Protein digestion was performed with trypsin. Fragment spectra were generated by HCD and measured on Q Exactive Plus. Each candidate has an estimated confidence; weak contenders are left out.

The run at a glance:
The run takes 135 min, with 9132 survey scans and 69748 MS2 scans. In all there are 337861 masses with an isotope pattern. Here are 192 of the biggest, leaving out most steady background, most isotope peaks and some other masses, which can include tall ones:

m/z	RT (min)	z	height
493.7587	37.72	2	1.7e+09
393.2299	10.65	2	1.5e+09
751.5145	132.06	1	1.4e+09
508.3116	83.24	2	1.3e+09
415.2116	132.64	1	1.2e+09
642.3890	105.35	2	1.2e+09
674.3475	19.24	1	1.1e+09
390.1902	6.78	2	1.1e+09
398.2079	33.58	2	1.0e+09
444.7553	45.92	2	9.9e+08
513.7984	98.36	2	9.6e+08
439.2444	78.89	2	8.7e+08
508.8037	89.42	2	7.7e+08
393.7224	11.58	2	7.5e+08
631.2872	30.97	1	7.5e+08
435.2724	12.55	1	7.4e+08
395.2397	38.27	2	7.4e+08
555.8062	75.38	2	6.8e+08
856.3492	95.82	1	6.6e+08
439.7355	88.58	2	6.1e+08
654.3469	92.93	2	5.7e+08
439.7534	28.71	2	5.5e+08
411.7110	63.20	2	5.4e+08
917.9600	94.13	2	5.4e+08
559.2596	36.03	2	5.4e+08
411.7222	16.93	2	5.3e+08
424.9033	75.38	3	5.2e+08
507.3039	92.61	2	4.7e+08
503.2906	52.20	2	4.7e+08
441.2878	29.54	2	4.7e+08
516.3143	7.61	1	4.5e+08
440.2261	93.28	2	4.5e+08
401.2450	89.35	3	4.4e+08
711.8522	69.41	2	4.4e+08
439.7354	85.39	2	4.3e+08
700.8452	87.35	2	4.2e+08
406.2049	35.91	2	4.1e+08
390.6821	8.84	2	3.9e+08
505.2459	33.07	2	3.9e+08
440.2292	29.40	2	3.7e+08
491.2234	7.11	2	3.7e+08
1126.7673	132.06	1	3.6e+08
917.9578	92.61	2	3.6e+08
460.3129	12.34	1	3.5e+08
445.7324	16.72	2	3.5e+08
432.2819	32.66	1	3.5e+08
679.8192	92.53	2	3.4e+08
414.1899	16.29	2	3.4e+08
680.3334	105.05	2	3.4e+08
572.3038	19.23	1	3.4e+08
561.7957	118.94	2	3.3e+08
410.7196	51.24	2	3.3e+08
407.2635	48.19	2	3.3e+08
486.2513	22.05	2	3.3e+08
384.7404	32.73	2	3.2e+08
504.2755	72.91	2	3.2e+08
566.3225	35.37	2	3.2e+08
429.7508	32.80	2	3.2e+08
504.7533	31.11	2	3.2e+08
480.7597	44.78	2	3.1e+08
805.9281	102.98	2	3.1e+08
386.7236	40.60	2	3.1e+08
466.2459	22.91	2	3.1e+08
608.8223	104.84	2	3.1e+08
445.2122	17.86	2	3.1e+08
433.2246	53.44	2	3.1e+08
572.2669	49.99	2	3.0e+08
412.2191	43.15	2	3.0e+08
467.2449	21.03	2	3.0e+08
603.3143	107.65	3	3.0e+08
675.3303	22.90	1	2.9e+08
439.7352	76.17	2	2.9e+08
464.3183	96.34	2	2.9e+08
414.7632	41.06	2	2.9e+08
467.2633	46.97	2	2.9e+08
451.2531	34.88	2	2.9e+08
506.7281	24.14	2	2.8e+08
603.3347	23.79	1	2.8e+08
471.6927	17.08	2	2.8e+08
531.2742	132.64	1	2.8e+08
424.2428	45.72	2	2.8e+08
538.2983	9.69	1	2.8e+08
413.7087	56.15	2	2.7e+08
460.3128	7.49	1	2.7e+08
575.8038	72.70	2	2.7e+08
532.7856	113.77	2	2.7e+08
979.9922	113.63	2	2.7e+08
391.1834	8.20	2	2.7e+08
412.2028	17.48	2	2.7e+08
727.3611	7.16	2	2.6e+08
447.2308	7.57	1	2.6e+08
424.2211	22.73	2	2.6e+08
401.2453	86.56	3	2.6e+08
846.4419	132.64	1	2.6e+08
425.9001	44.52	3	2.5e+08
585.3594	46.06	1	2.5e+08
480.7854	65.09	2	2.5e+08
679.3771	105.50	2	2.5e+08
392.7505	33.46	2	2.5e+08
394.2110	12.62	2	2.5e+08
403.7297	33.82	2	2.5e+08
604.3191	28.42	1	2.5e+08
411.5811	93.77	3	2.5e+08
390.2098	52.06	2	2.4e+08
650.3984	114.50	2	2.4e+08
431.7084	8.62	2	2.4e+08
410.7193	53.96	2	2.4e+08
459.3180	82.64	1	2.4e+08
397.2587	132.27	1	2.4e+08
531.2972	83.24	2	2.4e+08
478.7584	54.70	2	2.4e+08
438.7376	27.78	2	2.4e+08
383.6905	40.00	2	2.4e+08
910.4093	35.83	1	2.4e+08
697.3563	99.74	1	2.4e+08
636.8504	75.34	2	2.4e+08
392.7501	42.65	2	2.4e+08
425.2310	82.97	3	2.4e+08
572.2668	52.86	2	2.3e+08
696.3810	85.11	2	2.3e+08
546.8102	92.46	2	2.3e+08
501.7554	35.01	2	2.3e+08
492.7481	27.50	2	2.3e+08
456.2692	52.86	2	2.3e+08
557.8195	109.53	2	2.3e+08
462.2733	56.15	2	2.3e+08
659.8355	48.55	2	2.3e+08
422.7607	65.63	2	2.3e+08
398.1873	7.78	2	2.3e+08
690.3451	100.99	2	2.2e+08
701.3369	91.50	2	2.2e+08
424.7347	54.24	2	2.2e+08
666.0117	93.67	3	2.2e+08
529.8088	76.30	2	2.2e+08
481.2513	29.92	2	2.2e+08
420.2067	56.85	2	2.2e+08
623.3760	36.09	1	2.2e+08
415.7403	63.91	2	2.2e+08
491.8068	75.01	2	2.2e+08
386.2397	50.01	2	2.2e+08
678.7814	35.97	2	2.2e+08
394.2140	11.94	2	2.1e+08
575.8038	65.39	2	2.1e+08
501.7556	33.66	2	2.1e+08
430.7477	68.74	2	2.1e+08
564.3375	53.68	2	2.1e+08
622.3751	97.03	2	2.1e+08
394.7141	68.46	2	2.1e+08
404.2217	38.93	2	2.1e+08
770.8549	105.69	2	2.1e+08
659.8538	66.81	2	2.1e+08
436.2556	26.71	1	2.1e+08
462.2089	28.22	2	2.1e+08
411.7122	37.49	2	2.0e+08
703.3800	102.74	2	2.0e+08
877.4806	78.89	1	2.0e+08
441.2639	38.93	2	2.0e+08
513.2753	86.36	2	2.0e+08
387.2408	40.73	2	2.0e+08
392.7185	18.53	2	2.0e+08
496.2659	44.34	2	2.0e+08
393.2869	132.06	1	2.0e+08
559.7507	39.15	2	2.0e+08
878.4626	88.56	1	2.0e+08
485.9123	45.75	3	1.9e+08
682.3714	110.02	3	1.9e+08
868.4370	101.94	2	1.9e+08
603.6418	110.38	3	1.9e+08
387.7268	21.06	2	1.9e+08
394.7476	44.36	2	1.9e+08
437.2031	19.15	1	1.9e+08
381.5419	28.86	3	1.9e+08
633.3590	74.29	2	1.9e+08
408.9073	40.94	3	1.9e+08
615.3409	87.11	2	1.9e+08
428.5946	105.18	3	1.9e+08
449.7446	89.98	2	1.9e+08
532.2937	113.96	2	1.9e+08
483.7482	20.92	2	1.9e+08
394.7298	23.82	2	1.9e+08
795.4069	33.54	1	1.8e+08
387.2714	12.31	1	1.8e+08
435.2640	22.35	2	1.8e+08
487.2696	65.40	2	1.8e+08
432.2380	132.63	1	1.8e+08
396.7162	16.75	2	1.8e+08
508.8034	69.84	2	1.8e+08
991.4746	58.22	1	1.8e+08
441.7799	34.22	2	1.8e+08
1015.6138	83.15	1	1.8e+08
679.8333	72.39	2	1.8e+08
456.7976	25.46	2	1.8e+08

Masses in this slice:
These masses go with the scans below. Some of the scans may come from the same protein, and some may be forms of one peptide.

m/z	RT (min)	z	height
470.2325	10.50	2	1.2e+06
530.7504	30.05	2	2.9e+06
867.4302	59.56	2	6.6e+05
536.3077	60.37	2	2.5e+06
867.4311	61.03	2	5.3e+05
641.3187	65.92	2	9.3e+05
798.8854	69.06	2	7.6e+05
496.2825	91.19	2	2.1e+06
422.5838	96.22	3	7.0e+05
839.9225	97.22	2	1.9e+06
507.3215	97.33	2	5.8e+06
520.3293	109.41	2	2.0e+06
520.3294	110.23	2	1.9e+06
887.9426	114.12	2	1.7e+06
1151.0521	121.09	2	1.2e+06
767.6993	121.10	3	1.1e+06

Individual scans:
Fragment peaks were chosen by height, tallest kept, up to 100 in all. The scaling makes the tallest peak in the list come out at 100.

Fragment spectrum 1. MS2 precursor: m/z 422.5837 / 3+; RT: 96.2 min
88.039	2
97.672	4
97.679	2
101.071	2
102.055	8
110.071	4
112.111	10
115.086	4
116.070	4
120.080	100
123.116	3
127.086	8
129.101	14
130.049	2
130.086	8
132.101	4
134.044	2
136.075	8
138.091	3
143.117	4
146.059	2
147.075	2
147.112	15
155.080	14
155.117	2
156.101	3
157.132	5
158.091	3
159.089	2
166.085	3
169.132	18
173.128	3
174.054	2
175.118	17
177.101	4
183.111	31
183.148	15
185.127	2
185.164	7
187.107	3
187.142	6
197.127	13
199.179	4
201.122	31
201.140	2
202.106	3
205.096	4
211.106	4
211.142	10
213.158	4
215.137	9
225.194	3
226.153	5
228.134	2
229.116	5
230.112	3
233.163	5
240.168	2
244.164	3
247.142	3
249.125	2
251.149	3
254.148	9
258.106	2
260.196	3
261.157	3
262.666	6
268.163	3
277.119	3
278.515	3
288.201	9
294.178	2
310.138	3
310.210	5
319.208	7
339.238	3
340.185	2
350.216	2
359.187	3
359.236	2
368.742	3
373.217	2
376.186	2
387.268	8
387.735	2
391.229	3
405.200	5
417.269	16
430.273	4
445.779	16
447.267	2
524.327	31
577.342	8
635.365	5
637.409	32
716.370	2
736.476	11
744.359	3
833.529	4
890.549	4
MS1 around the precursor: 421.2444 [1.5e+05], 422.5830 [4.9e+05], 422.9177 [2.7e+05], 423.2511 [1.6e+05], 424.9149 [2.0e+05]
Peak identities: imm F 120.080, y5 637.409, y4 524.327, a2 201.122, internal PV-CO 169.132, y1 175.118, y8²⁺ 445.779, y7²⁺ 417.269, internal GP 155.080, internal PV 197.127, y6 736.476, y2 288.201, internal GPV 254.148, y3 387.268, internal GP-CO 127.086, a1 102.055, internal VL-CO 185.164, y5²⁺ 319.208, y4²⁺ 262.666, b2 229.116, internal PVL 310.210, y8 890.549, internal FG-CO 177.101, b2-H2O 211.106, y7 833.529, imm H 110.071, internal FG 205.096, internal VL 213.158, y1-NH3 158.091, y6²⁺ 368.742, internal LH 251.149, internal VF 247.142, internal VLH 350.216, internal PVLH 447.267, b3 376.186
Sequences that fit:
* EVFGPVLHVLR (prob. 0.99)

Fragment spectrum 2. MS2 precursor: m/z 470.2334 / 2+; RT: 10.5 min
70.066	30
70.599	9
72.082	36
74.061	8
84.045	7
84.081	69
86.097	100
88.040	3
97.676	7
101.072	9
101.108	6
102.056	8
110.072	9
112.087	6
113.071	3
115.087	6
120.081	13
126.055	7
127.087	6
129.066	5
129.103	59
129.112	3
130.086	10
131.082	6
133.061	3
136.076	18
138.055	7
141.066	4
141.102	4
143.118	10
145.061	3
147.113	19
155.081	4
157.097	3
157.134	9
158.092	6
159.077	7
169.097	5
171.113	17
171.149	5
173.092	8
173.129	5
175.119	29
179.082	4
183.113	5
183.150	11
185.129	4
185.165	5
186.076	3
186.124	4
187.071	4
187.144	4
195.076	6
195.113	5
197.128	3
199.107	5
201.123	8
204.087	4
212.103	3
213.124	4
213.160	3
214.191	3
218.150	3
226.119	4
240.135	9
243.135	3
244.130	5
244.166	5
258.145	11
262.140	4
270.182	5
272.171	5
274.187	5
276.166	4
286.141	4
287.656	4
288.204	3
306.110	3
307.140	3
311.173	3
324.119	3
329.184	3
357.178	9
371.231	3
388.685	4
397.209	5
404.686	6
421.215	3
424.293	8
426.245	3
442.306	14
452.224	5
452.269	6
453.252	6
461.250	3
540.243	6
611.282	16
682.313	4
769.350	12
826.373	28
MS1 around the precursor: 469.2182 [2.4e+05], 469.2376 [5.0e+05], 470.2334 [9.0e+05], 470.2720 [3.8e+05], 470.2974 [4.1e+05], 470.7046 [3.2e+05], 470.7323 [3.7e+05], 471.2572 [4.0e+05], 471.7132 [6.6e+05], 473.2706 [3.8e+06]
Peak identities: imm L/I 86.097, y1 175.119, y8 826.373, b2 171.113, y5 611.282, y7 769.350, b3 258.145, a2 143.118, b3-H2O 240.135, imm T 74.061, y4 540.243, y1-NH3 158.092, imm R-NH3 112.087, y8-H2O²⁺ 404.686, y6 682.313, y2 276.166, b4-H2O 311.173, imm R 129.112, b4 329.184, internal AAM[Dioxidation] 306.110
Sequences that fit:
* IGSAAM[Dioxidation]TTR (prob. 0.90)

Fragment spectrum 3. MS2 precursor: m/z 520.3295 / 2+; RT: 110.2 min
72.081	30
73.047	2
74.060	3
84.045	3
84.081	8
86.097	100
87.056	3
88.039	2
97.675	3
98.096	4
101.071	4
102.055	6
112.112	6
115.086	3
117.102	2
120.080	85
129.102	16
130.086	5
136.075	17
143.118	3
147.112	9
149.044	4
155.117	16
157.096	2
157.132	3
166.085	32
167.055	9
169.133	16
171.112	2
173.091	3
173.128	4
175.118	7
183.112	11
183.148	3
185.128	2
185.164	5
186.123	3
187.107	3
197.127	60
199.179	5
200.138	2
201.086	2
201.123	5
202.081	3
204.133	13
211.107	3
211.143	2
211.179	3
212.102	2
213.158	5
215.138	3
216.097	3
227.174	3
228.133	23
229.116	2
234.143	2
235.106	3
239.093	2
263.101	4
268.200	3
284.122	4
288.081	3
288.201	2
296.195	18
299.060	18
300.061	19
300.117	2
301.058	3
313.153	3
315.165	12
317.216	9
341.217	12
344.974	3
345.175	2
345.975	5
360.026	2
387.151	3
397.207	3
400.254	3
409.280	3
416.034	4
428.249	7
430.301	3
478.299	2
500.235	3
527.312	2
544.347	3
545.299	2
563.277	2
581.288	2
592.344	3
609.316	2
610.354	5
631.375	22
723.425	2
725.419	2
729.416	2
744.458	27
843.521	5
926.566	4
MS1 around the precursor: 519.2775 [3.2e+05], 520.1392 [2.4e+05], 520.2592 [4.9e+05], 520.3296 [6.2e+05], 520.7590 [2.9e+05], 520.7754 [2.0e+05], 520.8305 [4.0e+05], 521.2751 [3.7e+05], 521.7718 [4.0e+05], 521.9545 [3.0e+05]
Peak identities: imm L/I 86.097, b2 197.127, imm V 72.081, y7 744.458, internal NL 228.133, y6 631.375, b3 296.195, a2 169.133, y1-H2O 129.102, y2 204.133, internal NLL 341.217, internal ISN 315.165, internal IS-H2O 183.112, y1 147.112, y3 317.216, imm K-NH3 84.081, internal ISNL 428.249, a1 112.112, internal VI 213.158, b6 610.354, y1-NH3 130.086, internal VI-CO 185.164, internal IS 201.123, internal LL-CO 199.179, y8 843.521, internal IS-CO 173.128, internal SN 202.081, internal LL 227.174, y4 430.301, a3 268.200, y2-H2O 186.123, y5 544.347, b6-H2O 592.344, b4 409.280, imm N 87.056, y2-NH3 187.107, internal LG-CO 143.118, internal NL-CO 200.138, internal GV 157.096, internal LG 171.112, b5-H2O 478.299, y5-NH3 527.312
Sequences that fit:
* [Delta:H(2)C(2)]-LGVISNLLGK (prob. 0.75)

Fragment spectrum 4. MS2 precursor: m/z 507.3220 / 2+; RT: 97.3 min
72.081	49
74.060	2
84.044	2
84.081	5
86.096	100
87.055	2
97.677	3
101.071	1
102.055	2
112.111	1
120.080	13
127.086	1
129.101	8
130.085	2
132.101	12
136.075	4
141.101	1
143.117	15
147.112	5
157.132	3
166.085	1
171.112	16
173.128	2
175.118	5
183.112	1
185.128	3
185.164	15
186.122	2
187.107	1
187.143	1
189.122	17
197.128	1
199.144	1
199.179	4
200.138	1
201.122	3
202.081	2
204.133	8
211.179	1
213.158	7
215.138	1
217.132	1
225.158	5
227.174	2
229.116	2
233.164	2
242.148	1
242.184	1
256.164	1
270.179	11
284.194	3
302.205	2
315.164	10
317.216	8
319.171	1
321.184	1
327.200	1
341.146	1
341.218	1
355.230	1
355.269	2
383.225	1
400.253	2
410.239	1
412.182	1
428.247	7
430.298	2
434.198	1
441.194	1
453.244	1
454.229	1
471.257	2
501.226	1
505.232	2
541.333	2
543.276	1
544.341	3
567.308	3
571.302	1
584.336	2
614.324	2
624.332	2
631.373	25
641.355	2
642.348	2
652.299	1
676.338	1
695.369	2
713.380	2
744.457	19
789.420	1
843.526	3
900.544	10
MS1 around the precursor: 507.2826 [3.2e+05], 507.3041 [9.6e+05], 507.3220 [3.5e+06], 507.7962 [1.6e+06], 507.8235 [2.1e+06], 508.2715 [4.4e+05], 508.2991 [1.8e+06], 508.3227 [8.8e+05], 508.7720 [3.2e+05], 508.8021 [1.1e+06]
Peak identities: imm L/I 86.096, imm V 72.081, y6 631.373, y7 744.457, b2 171.112, internal VI-CO 185.164, a2 143.117, b3 270.179, y9 900.544, internal ISN 315.164, y2 204.133, y3 317.216, y1-H2O 129.101, internal VI 213.158, internal ISNL 428.247, imm K-NH3 84.081, y1 147.112, internal LL-CO 199.179, internal LLG 284.194, y8 843.526, internal IS 201.122, y5 544.341, b6-NH3 567.308, y4 430.298, y2-H2O 186.122, internal LL 227.174, y1-NH3 130.085, internal IS-CO 173.128, internal SN 202.081, imm N 87.055, b6 584.336, a3 242.184, internal NLL 341.218, y2-NH3 187.107, internal IS-H2O 183.112
Sequences that fit:
* LGVISNLLGK (prob. 0.99)

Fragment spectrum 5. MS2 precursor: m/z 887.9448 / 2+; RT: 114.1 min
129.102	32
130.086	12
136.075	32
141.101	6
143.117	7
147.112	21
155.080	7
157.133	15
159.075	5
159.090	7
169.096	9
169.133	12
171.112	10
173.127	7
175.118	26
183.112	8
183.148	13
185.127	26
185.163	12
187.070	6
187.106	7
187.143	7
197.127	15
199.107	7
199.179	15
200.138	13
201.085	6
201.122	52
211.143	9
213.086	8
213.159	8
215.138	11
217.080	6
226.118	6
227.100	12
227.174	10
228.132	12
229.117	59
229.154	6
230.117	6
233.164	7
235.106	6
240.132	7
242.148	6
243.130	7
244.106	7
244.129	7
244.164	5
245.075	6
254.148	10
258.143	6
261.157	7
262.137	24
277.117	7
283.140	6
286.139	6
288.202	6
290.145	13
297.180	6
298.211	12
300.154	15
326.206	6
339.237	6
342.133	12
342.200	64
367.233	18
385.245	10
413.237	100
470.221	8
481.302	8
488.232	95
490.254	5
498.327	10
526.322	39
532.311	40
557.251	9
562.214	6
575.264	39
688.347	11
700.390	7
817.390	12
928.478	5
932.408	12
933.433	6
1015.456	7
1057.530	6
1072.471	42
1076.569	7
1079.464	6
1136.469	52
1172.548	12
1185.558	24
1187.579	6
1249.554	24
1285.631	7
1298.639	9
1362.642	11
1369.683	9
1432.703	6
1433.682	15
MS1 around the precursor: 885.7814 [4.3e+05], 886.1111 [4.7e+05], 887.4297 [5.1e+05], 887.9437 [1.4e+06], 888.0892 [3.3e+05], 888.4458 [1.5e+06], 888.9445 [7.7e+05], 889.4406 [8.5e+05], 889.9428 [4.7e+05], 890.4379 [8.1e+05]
Peak identities: b4 413.237, y4 488.232, b3 342.200, b2 229.117, y10 1136.469, a2 201.122, y10-CH4SO 1072.471, b5 526.322, y5 575.264, y1-H2O 129.102, internal IA 185.127, y11-CH4SO 1185.558, y2 262.137, y11 1249.554, y1 147.112, internal II-CO 199.179, internal IA-CO 157.133, y13 1433.682, y1-NH3 130.086, internal IIA 298.211, y8 932.408, internal PE 227.100, y7 817.390, y6 688.347, y12 1362.642, internal II 227.174, a5 498.327, a4 385.245, internal LG 171.112, y12-CH4SO 1298.639, y13-CH4SO 1369.683, y5-H2O 557.251, y4-H2O 470.221, y2-H2O 244.129, y9-CH4SO 1015.456, internal LG-CO 143.117, internal PE-CO 199.107, internal DE-CO 217.080, internal DE 245.075
Sequences that fit:
* DIIALLGM[Oxidation]DELSPEDK (prob. 0.99)

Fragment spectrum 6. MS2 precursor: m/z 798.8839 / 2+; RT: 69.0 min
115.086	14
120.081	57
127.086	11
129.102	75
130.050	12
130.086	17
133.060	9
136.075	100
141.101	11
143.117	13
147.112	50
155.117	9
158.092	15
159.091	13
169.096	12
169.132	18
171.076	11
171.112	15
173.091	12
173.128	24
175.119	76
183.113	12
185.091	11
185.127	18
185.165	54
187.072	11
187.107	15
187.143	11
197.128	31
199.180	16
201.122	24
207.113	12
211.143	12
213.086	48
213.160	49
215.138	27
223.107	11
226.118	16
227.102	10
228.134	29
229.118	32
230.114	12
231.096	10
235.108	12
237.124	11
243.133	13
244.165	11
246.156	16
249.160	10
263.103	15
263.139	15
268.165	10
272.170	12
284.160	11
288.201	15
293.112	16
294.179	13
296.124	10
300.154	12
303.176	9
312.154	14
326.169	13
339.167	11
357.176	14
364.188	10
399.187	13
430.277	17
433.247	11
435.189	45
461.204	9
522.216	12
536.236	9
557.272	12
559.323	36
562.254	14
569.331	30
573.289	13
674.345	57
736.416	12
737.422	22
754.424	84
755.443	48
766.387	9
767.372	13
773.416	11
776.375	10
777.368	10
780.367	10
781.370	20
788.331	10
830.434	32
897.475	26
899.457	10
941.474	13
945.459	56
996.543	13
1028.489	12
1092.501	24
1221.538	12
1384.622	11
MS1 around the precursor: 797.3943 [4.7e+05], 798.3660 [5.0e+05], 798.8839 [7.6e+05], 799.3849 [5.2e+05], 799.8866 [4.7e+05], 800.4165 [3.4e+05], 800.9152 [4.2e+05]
Peak identities: imm Y 136.075, y1 175.119, y6 674.345, y9 945.459, a2 185.165, b2 213.160, y5 559.323, y8 830.434, y10 1092.501, y4 430.277, y2 246.156, y1-NH3 158.092, y11 1221.538, y7 773.416
Sequences that fit:
* VLYEM[Oxidation]DGVN[Deamidated]EALAR (prob. 0.99)

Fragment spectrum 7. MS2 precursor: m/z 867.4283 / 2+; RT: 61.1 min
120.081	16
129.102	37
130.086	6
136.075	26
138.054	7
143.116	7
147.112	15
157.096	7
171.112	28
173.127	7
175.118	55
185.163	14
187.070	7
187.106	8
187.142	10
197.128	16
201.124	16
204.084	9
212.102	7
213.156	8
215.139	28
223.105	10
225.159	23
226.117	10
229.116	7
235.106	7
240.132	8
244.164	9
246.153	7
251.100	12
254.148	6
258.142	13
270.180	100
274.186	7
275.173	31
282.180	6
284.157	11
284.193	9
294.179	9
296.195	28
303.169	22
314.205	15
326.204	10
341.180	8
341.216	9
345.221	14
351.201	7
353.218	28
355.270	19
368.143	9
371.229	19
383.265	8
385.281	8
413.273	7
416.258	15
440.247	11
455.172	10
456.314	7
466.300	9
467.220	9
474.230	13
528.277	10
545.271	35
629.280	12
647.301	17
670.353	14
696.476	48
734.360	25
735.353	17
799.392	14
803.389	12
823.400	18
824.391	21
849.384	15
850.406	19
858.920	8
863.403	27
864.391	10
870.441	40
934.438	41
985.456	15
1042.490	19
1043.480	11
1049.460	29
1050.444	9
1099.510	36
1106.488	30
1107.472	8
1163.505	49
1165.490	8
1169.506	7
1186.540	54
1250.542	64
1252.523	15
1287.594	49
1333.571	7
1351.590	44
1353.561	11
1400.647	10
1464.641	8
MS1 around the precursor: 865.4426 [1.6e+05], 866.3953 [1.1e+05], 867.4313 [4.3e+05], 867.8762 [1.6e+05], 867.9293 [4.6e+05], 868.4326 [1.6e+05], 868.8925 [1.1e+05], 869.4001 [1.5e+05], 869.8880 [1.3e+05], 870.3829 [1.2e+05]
Peak identities: b3 270.180, y13 1250.542, y1 175.118, b13-H2O 1186.540, y12 1163.505, y14-CH4SO 1287.594, y14 1351.590, y9 934.438, y9-CH4SO 870.441, y12-CH4SO 1099.510, y11 1106.488, y10 1049.460, b2 171.112, internal VLT-H2O 296.195, y8 863.403, y7 734.360, y11-CH4SO 1042.490, a4 355.270, internal GVLT 371.229, y4 416.258, internal VLT 314.205, y3 345.221, b5-H2O 466.300, p-NH3²⁺ 858.920, b4 383.265, a2 143.116, y2 274.186, y14-H2O 1333.571
Sequences that fit:
* IGVLTSGGDAQ[Deamidated]GM[Oxidation]NAAVR (prob. 0.75)
* IGVLTSGGDAQGM[Oxidation]N[Deamidated]AAVR (prob. 0.25)

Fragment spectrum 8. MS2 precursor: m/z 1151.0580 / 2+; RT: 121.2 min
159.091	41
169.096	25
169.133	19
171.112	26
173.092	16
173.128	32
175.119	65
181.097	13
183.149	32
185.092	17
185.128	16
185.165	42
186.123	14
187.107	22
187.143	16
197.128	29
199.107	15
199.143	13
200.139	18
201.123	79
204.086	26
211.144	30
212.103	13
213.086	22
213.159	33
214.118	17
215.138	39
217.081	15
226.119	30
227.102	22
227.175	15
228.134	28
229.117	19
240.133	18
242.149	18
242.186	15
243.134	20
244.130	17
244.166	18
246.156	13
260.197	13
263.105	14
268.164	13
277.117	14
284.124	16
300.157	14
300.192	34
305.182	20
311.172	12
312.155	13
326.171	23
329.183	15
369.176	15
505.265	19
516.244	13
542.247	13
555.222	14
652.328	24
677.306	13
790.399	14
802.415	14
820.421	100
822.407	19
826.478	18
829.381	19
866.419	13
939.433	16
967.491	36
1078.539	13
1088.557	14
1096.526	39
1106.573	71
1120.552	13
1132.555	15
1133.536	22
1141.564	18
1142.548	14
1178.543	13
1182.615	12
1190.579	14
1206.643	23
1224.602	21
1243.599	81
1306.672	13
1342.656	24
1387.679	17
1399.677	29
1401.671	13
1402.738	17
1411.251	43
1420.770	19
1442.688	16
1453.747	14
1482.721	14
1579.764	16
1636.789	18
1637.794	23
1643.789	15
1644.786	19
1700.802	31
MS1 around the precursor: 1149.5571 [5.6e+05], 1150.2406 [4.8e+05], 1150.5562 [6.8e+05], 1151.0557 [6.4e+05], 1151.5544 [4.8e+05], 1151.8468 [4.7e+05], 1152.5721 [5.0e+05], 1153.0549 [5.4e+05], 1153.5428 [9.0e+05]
Peak identities: y8 820.421, y11 1243.599, b2 201.123, imm W 159.091, y10 1096.526, y9 967.491, b3 300.192, a2 173.128, y16 1700.802, y13 1399.677, y6 652.328, y12 1342.656, y3 305.182, y5 505.265, y15 iso1 1644.786, p-H2O²⁺ 1141.564, y15 1643.789, y8-H2O 802.415, y14-CH4SO 1482.721, internal PAFAE 516.244
Sequences that fit:
* TVVWNGPM[Oxidation]GVFEFPAFAEGTK via the M+1 peak (prob. 0.85)
* TVVWNGP[Oxidation]MGVFEFPAFAEGTK via the M+1 peak (prob. 0.05)
* TVVWN[Deamidated]GPM[Oxidation]GVFEFPAFAEGTK (prob. 0.05)

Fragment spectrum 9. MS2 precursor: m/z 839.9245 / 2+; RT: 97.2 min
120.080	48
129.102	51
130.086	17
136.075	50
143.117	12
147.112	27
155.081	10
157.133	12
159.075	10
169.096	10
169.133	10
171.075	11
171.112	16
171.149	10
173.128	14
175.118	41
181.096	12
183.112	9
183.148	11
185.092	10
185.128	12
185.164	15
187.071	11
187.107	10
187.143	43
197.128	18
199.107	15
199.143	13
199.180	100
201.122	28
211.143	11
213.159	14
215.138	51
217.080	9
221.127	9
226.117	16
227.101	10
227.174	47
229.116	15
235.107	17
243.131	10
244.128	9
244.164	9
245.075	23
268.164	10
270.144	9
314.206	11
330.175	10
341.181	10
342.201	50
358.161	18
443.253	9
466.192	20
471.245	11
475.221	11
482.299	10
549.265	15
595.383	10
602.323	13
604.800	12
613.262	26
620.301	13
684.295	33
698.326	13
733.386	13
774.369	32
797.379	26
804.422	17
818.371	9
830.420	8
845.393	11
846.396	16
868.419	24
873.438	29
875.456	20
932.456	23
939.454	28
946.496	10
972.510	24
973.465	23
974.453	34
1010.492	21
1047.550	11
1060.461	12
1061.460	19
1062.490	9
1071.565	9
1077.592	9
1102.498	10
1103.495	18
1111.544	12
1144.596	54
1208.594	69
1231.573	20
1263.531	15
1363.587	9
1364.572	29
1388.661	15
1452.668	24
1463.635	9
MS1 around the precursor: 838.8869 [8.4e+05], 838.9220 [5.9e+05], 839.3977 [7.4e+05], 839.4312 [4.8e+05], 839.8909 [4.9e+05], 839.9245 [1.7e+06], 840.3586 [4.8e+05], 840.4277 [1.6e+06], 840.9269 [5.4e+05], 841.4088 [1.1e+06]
Peak identities: a2 199.180, y12 1208.594, y12-CH4SO 1144.596, y1-H2O 129.102, b3 342.201, imm F 120.080, b2 227.174, y6 684.295, y15-H2O²⁺ 774.369, y9 939.454, y1 147.112, y5 613.262, y7 797.379, y8 868.419, y14 1452.668, y10 1010.492, y4 466.192, y9-CH4SO 875.456, internal IN[Deamidated]E 358.161, y1-NH3 130.086, y8-CH4SO 804.422, y5-CH4SO 549.265, y14-CH4SO 1388.661, y6-CH4SO 620.301, y7-CH4SO 733.386, y11 1111.544, y12²⁺ 604.800, a3 314.206, b4 471.245, internal PTAA 341.181, y10-CH4SO 946.496, internal PTA 270.144, y2-H2O 244.128
Sequences that fit:
* IIN[Deamidated]EPTAAALAFGM[Oxidation]DK (prob. 0.99)

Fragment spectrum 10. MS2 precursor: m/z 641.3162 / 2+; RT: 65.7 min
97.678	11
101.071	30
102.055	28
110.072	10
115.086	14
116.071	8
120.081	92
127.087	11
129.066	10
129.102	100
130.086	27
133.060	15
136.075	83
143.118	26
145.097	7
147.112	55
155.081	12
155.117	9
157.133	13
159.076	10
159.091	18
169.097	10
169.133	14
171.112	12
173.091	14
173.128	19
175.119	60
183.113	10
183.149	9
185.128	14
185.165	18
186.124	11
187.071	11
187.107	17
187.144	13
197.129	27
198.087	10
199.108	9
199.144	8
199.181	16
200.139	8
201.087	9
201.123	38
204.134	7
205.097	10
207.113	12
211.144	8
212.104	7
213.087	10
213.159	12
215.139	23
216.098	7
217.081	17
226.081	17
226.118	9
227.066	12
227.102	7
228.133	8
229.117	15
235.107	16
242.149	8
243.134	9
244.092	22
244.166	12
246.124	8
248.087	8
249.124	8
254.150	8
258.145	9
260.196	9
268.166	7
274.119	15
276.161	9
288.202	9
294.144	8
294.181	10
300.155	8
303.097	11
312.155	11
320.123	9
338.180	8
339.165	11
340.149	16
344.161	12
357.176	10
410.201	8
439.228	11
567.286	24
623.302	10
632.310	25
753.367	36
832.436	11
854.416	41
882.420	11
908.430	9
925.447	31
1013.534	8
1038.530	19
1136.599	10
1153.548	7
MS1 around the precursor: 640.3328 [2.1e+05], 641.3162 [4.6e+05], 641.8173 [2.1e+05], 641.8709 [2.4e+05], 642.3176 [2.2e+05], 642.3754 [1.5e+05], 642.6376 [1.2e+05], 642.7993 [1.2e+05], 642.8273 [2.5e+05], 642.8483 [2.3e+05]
Peak identities: imm Y 136.075, y1 175.119, y6 854.416, y5 753.367, y7 925.447, a1 101.071, p-H2O²⁺ 632.310, y4 567.286, b2 244.092, y8 1038.530, imm W 159.091, b2-H2O 226.081, b3-NH3 340.149, b2-NH3 227.066, y3 439.228, b3-H2O 339.165, b3 357.176, y7-NH3 908.430, internal DLA 300.155, y2 338.180, b4-H2O 410.201, a2 216.098, y9 1153.548
Sequences that fit:
* QDLATWQTYR (prob. 0.99)

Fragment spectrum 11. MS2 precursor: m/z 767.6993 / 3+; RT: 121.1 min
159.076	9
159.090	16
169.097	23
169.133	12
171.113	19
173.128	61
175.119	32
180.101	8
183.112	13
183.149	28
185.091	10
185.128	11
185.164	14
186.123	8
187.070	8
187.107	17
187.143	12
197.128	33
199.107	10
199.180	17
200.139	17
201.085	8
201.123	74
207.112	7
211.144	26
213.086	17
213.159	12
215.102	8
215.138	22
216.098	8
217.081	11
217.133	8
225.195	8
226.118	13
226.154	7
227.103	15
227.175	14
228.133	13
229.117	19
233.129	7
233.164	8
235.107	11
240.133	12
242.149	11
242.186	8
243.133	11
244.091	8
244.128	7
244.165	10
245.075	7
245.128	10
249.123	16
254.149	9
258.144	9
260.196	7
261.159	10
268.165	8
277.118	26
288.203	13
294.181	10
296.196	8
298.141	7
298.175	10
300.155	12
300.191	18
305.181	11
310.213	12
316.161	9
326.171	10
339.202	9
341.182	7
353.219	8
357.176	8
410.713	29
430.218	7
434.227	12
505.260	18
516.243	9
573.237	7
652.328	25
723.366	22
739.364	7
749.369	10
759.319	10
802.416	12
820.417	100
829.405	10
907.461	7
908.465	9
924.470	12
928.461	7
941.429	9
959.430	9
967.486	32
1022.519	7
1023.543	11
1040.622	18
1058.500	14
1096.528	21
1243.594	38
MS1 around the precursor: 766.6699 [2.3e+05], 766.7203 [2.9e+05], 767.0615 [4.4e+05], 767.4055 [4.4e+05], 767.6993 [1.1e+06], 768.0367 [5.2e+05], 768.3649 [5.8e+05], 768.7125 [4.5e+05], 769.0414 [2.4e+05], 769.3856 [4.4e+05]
Peak identities: y8 820.417, b2 201.123, a2 173.128, y11 1243.594, y9 967.486, y8²⁺ 410.713, y6 652.328, y7 723.366, y10 1096.528, b3 300.191, y5 505.260, imm W 159.090, b10 1058.500, b2-H2O 183.112, y4 434.227, y3 305.181, b9 959.430, internal PAFAE 516.243, y5-H2O²⁺ 244.128
Sequences that fit:
* TVVWN[Deamidated]GPM[Oxidation]GVFEFPAFAEGTK (prob. 0.90)

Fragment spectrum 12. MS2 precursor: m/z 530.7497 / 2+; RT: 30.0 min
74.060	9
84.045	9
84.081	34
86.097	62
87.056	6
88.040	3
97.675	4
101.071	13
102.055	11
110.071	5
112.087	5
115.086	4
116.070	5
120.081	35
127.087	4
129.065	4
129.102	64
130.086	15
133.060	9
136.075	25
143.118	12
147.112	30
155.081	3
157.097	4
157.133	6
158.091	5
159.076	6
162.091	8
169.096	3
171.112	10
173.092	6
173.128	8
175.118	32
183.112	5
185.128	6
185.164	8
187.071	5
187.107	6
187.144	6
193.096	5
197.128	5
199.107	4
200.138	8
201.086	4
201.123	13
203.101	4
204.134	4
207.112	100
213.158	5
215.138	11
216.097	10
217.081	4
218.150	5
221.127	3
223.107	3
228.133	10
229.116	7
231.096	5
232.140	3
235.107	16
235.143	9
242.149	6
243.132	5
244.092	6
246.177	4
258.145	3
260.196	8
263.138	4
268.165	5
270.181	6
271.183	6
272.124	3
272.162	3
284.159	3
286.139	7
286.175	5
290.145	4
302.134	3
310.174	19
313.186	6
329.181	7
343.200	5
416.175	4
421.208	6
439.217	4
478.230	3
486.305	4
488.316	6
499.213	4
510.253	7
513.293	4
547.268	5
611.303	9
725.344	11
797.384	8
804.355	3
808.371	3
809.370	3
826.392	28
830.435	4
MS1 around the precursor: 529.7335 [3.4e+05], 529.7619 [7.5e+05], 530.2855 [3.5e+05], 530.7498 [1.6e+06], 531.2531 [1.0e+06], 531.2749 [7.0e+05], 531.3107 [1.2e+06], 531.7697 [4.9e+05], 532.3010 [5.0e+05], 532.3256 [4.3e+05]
Peak identities: a2 207.112, y1-H2O 129.102, imm F 120.081, imm K-NH3 84.081, y1 147.112, y7 826.392, imm Y 136.075, y2 310.174, b2 235.107, y1-NH3 130.086, imm E 102.055, y6 725.344, imm T 74.060, imm E-H2O 84.045, y5 611.303, y4 510.253, y3-H2O 421.208, imm N 87.056, y3 439.217, internal NTAE 416.175, internal TAE 302.134, y8-H2O²⁺ 478.230, y7-NH3 809.370
Sequences that fit:
* SFTNTAEYK (prob. 0.98)

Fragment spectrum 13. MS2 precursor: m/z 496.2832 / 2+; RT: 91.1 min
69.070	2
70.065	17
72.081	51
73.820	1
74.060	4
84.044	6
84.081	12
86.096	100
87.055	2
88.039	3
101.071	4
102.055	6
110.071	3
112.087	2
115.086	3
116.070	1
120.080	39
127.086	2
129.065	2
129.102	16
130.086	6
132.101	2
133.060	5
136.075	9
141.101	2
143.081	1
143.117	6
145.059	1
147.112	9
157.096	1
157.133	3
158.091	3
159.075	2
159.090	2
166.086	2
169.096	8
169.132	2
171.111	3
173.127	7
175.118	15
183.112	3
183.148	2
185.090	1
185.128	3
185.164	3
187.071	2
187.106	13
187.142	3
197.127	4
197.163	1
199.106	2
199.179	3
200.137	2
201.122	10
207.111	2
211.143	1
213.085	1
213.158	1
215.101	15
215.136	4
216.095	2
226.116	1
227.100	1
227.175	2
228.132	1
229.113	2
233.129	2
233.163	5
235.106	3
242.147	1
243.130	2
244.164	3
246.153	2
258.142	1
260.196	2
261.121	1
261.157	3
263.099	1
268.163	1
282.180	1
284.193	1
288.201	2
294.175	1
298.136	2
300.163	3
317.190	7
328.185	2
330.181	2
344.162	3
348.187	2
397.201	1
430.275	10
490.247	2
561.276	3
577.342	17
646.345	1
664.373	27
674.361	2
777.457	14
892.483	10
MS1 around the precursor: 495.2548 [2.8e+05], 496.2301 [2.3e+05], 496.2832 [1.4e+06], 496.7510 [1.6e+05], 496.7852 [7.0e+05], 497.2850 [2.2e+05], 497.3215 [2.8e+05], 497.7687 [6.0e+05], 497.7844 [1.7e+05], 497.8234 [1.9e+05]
Peak identities: imm L/I 86.096, imm V 72.081, imm F 120.080, y6 664.373, y5 577.342, y1 175.118, b2 215.101, y7 777.457, a2 187.106, internal LS 201.122, y4 430.275, y8 892.483, internal LS-CO 173.127, y3 317.190, internal FI-CO 233.163, internal AA-CO 115.086, imm D 88.039, internal IA-CO 157.133, internal FI 261.157, y1-NH3 158.091, internal IA 185.128, y3-NH3 300.163, internal SF 235.106, internal LS-H2O 183.112, y2 246.153, b3 328.185, internal LSF-H2O 330.181, internal SF-CO 207.111, imm R-NH3 112.087, internal LSF 348.187, internal AA 143.081, b4-H2O 397.201
Sequences that fit:
* VDLSFIAAR (prob. 0.99)

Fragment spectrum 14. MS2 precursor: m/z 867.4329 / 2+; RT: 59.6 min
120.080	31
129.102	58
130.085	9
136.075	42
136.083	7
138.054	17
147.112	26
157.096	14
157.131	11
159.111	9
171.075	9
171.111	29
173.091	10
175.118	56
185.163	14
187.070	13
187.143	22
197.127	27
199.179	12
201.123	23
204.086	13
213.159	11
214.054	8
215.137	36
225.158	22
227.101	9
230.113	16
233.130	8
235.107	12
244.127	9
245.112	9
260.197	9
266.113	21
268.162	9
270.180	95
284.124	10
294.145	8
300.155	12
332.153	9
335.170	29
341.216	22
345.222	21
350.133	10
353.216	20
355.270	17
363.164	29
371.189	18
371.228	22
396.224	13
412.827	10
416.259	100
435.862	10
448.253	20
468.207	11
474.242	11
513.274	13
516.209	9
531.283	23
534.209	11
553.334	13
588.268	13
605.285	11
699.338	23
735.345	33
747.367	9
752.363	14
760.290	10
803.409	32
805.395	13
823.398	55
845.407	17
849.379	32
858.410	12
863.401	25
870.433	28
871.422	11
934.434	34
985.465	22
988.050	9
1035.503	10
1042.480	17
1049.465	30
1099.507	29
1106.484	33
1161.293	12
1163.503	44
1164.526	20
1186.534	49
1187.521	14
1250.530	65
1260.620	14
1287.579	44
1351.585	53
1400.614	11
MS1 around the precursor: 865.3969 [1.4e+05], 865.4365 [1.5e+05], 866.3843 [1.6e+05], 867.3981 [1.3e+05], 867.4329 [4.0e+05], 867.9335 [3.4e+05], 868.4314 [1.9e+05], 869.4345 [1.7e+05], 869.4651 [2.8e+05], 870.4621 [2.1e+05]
Peak identities: y4 416.259, b3 270.180, y13 1250.530, y1 175.118, y14 1351.585, b13-NH3 1186.534, y12 1163.503, y14-CH4SO 1287.579, y9 934.434, y7 735.345, y11 1106.484, y10 1049.465, y12-CH4SO 1099.507, b2 171.111, y9-CH4SO 870.433, y8 863.401, y5 531.283, y10-CH4SO 985.465, internal GVLT 371.228, y3 345.222, y11-CH4SO 1042.480, b6-H2O 553.334, p-H2O²⁺ 858.410
Sequences that fit:
* IGVLTSGGDAQGM[Oxidation]N[Deamidated]AAVR (prob. 0.99)

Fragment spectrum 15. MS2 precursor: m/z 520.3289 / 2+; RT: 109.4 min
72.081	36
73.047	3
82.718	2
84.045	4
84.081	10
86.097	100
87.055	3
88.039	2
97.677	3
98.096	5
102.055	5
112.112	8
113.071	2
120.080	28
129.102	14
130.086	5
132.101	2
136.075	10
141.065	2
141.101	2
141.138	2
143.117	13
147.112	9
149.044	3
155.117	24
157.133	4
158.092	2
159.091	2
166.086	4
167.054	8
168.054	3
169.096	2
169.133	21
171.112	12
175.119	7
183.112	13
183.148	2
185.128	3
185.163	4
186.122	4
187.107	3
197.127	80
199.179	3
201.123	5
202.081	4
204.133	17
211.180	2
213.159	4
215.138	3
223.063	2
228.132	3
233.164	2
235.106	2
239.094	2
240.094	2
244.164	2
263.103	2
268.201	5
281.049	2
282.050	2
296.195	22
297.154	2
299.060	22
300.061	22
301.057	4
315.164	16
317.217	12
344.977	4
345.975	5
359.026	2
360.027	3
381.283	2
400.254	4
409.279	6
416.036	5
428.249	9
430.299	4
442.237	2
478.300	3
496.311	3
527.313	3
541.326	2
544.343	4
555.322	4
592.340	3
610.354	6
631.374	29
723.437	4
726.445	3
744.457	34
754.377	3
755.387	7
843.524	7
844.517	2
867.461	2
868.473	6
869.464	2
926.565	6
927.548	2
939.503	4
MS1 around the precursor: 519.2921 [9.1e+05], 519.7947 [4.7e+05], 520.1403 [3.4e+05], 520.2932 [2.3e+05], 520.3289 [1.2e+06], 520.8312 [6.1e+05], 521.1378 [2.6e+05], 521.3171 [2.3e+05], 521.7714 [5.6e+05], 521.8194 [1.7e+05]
Compared with scan 4, this peptide measures about 26.01 Da heavier. The peaks in common include that scan's y1, y2, y3, y4, y5, y6, y7 and y8. Moved by the same mass: scan 4's b2 to 197.127, b3 to 296.195, b6 to 610.354.
Peak identities: imm L/I 86.097, b2 197.127, imm V 72.081, y7 744.457, y6 631.374, b3 296.195, a2 169.133, y2 204.133, internal ISN 315.164, y1-H2O 129.102, internal IS-H2O 183.112, internal LG-CO 143.117, y3 317.217, internal LG 171.112, imm K-NH3 84.081, internal ISNL 428.249, y1 147.112, a1 112.112, y8 843.524, b6 610.354, b4 409.279, a3 268.201, y1-NH3 130.086, internal IS 201.123, y5 544.343, internal VI 213.159, y4 430.299, y2-H2O 186.122, internal SN 202.081, internal VI-CO 185.163, b7 723.437, b6-H2O 592.340, imm N 87.055, b5-H2O 478.300, b5 496.311, y5-NH3 527.313, y7-H2O 726.445, internal NL 228.132, y2-NH3 187.107, internal ISN-H2O 297.154, a4 381.283
Sequences that fit:
* [Delta:H(2)C(2)]-LGVISNLLGK (prob. 0.80)

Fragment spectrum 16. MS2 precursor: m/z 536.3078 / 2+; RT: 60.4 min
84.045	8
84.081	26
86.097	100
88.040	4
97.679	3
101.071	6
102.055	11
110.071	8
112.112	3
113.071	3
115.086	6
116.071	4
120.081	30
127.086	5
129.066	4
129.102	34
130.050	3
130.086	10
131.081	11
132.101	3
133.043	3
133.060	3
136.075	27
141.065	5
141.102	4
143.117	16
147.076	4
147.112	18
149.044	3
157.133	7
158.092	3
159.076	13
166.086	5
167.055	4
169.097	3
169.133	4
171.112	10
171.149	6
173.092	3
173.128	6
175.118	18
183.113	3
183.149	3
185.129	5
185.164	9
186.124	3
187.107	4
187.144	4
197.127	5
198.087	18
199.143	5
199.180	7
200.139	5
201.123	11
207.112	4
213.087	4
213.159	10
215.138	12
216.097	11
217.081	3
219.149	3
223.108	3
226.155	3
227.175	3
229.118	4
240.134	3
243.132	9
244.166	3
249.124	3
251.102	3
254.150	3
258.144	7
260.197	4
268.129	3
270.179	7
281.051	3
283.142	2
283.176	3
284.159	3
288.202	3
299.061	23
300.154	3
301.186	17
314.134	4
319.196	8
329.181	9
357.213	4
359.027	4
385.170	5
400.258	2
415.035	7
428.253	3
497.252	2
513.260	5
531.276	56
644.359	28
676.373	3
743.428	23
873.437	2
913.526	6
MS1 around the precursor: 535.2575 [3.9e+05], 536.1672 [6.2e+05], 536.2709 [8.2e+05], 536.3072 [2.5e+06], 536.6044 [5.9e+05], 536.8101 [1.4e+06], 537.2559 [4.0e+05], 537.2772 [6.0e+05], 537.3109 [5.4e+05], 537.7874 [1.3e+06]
Peak identities: imm L/I 86.097, y5 531.276, y1-H2O 129.102, y6 644.359, imm K-NH3 84.081, y7 743.428, b3-H2O 198.087, y1 147.112, y3-H2O 301.186, internal GL-CO 143.117, b2 159.076, b3 216.097, y2-NH3 201.123, a2 131.081, internal GL 171.112, y1-NH3 130.086, internal LV 213.159, b4 329.181, internal LV-CO 185.164, y3 319.196, internal SGL 258.144, internal GLV 270.179, y9 913.526, y5-H2O 513.260, y2-H2O 200.139, b2-H2O 141.065, internal PDTA 385.170, internal PD 213.087, internal PDT 314.134, imm D 88.040, internal SGLV 357.213, internal SGL-H2O 240.134, internal TA 173.092, b5 428.253, internal DT 217.081
Sequences that fit:
* ASGLVIPDTAK (prob. 0.99)

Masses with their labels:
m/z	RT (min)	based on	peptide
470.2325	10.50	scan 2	IGSAAM[Dioxidation]TTR
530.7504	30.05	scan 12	SFTNTAEYK
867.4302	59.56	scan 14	IGVLTSGGDAQGM[Oxidation]N[Deamidated]AAVR
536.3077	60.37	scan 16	ASGLVIPDTAK
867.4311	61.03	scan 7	IGVLTSGGDAQ[Deamidated]GM[Oxidation]NAAVR (site uncertain)
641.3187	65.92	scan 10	QDLATWQTYR
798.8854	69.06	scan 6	VLYEM[Oxidation]DGVN[Deamidated]EALAR
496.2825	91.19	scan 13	VDLSFIAAR
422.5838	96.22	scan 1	EVFGPVLHVLR
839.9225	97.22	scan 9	IIN[Deamidated]EPTAAALAFGM[Oxidation]DK
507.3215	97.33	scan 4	LGVISNLLGK
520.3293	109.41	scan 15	[Delta:H(2)C(2)]-LGVISNLLGK (uncertain)
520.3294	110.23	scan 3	[Delta:H(2)C(2)]-LGVISNLLGK (uncertain)
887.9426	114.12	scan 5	DIIALLGM[Oxidation]DELSPEDK
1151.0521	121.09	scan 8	TVVWNGPM[Oxidation]GVFEFPAFAEGTK via the M+1 peak (modification uncertain)
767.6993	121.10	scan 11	TVVWN[Deamidated]GPM[Oxidation]GVFEFPAFAEGTK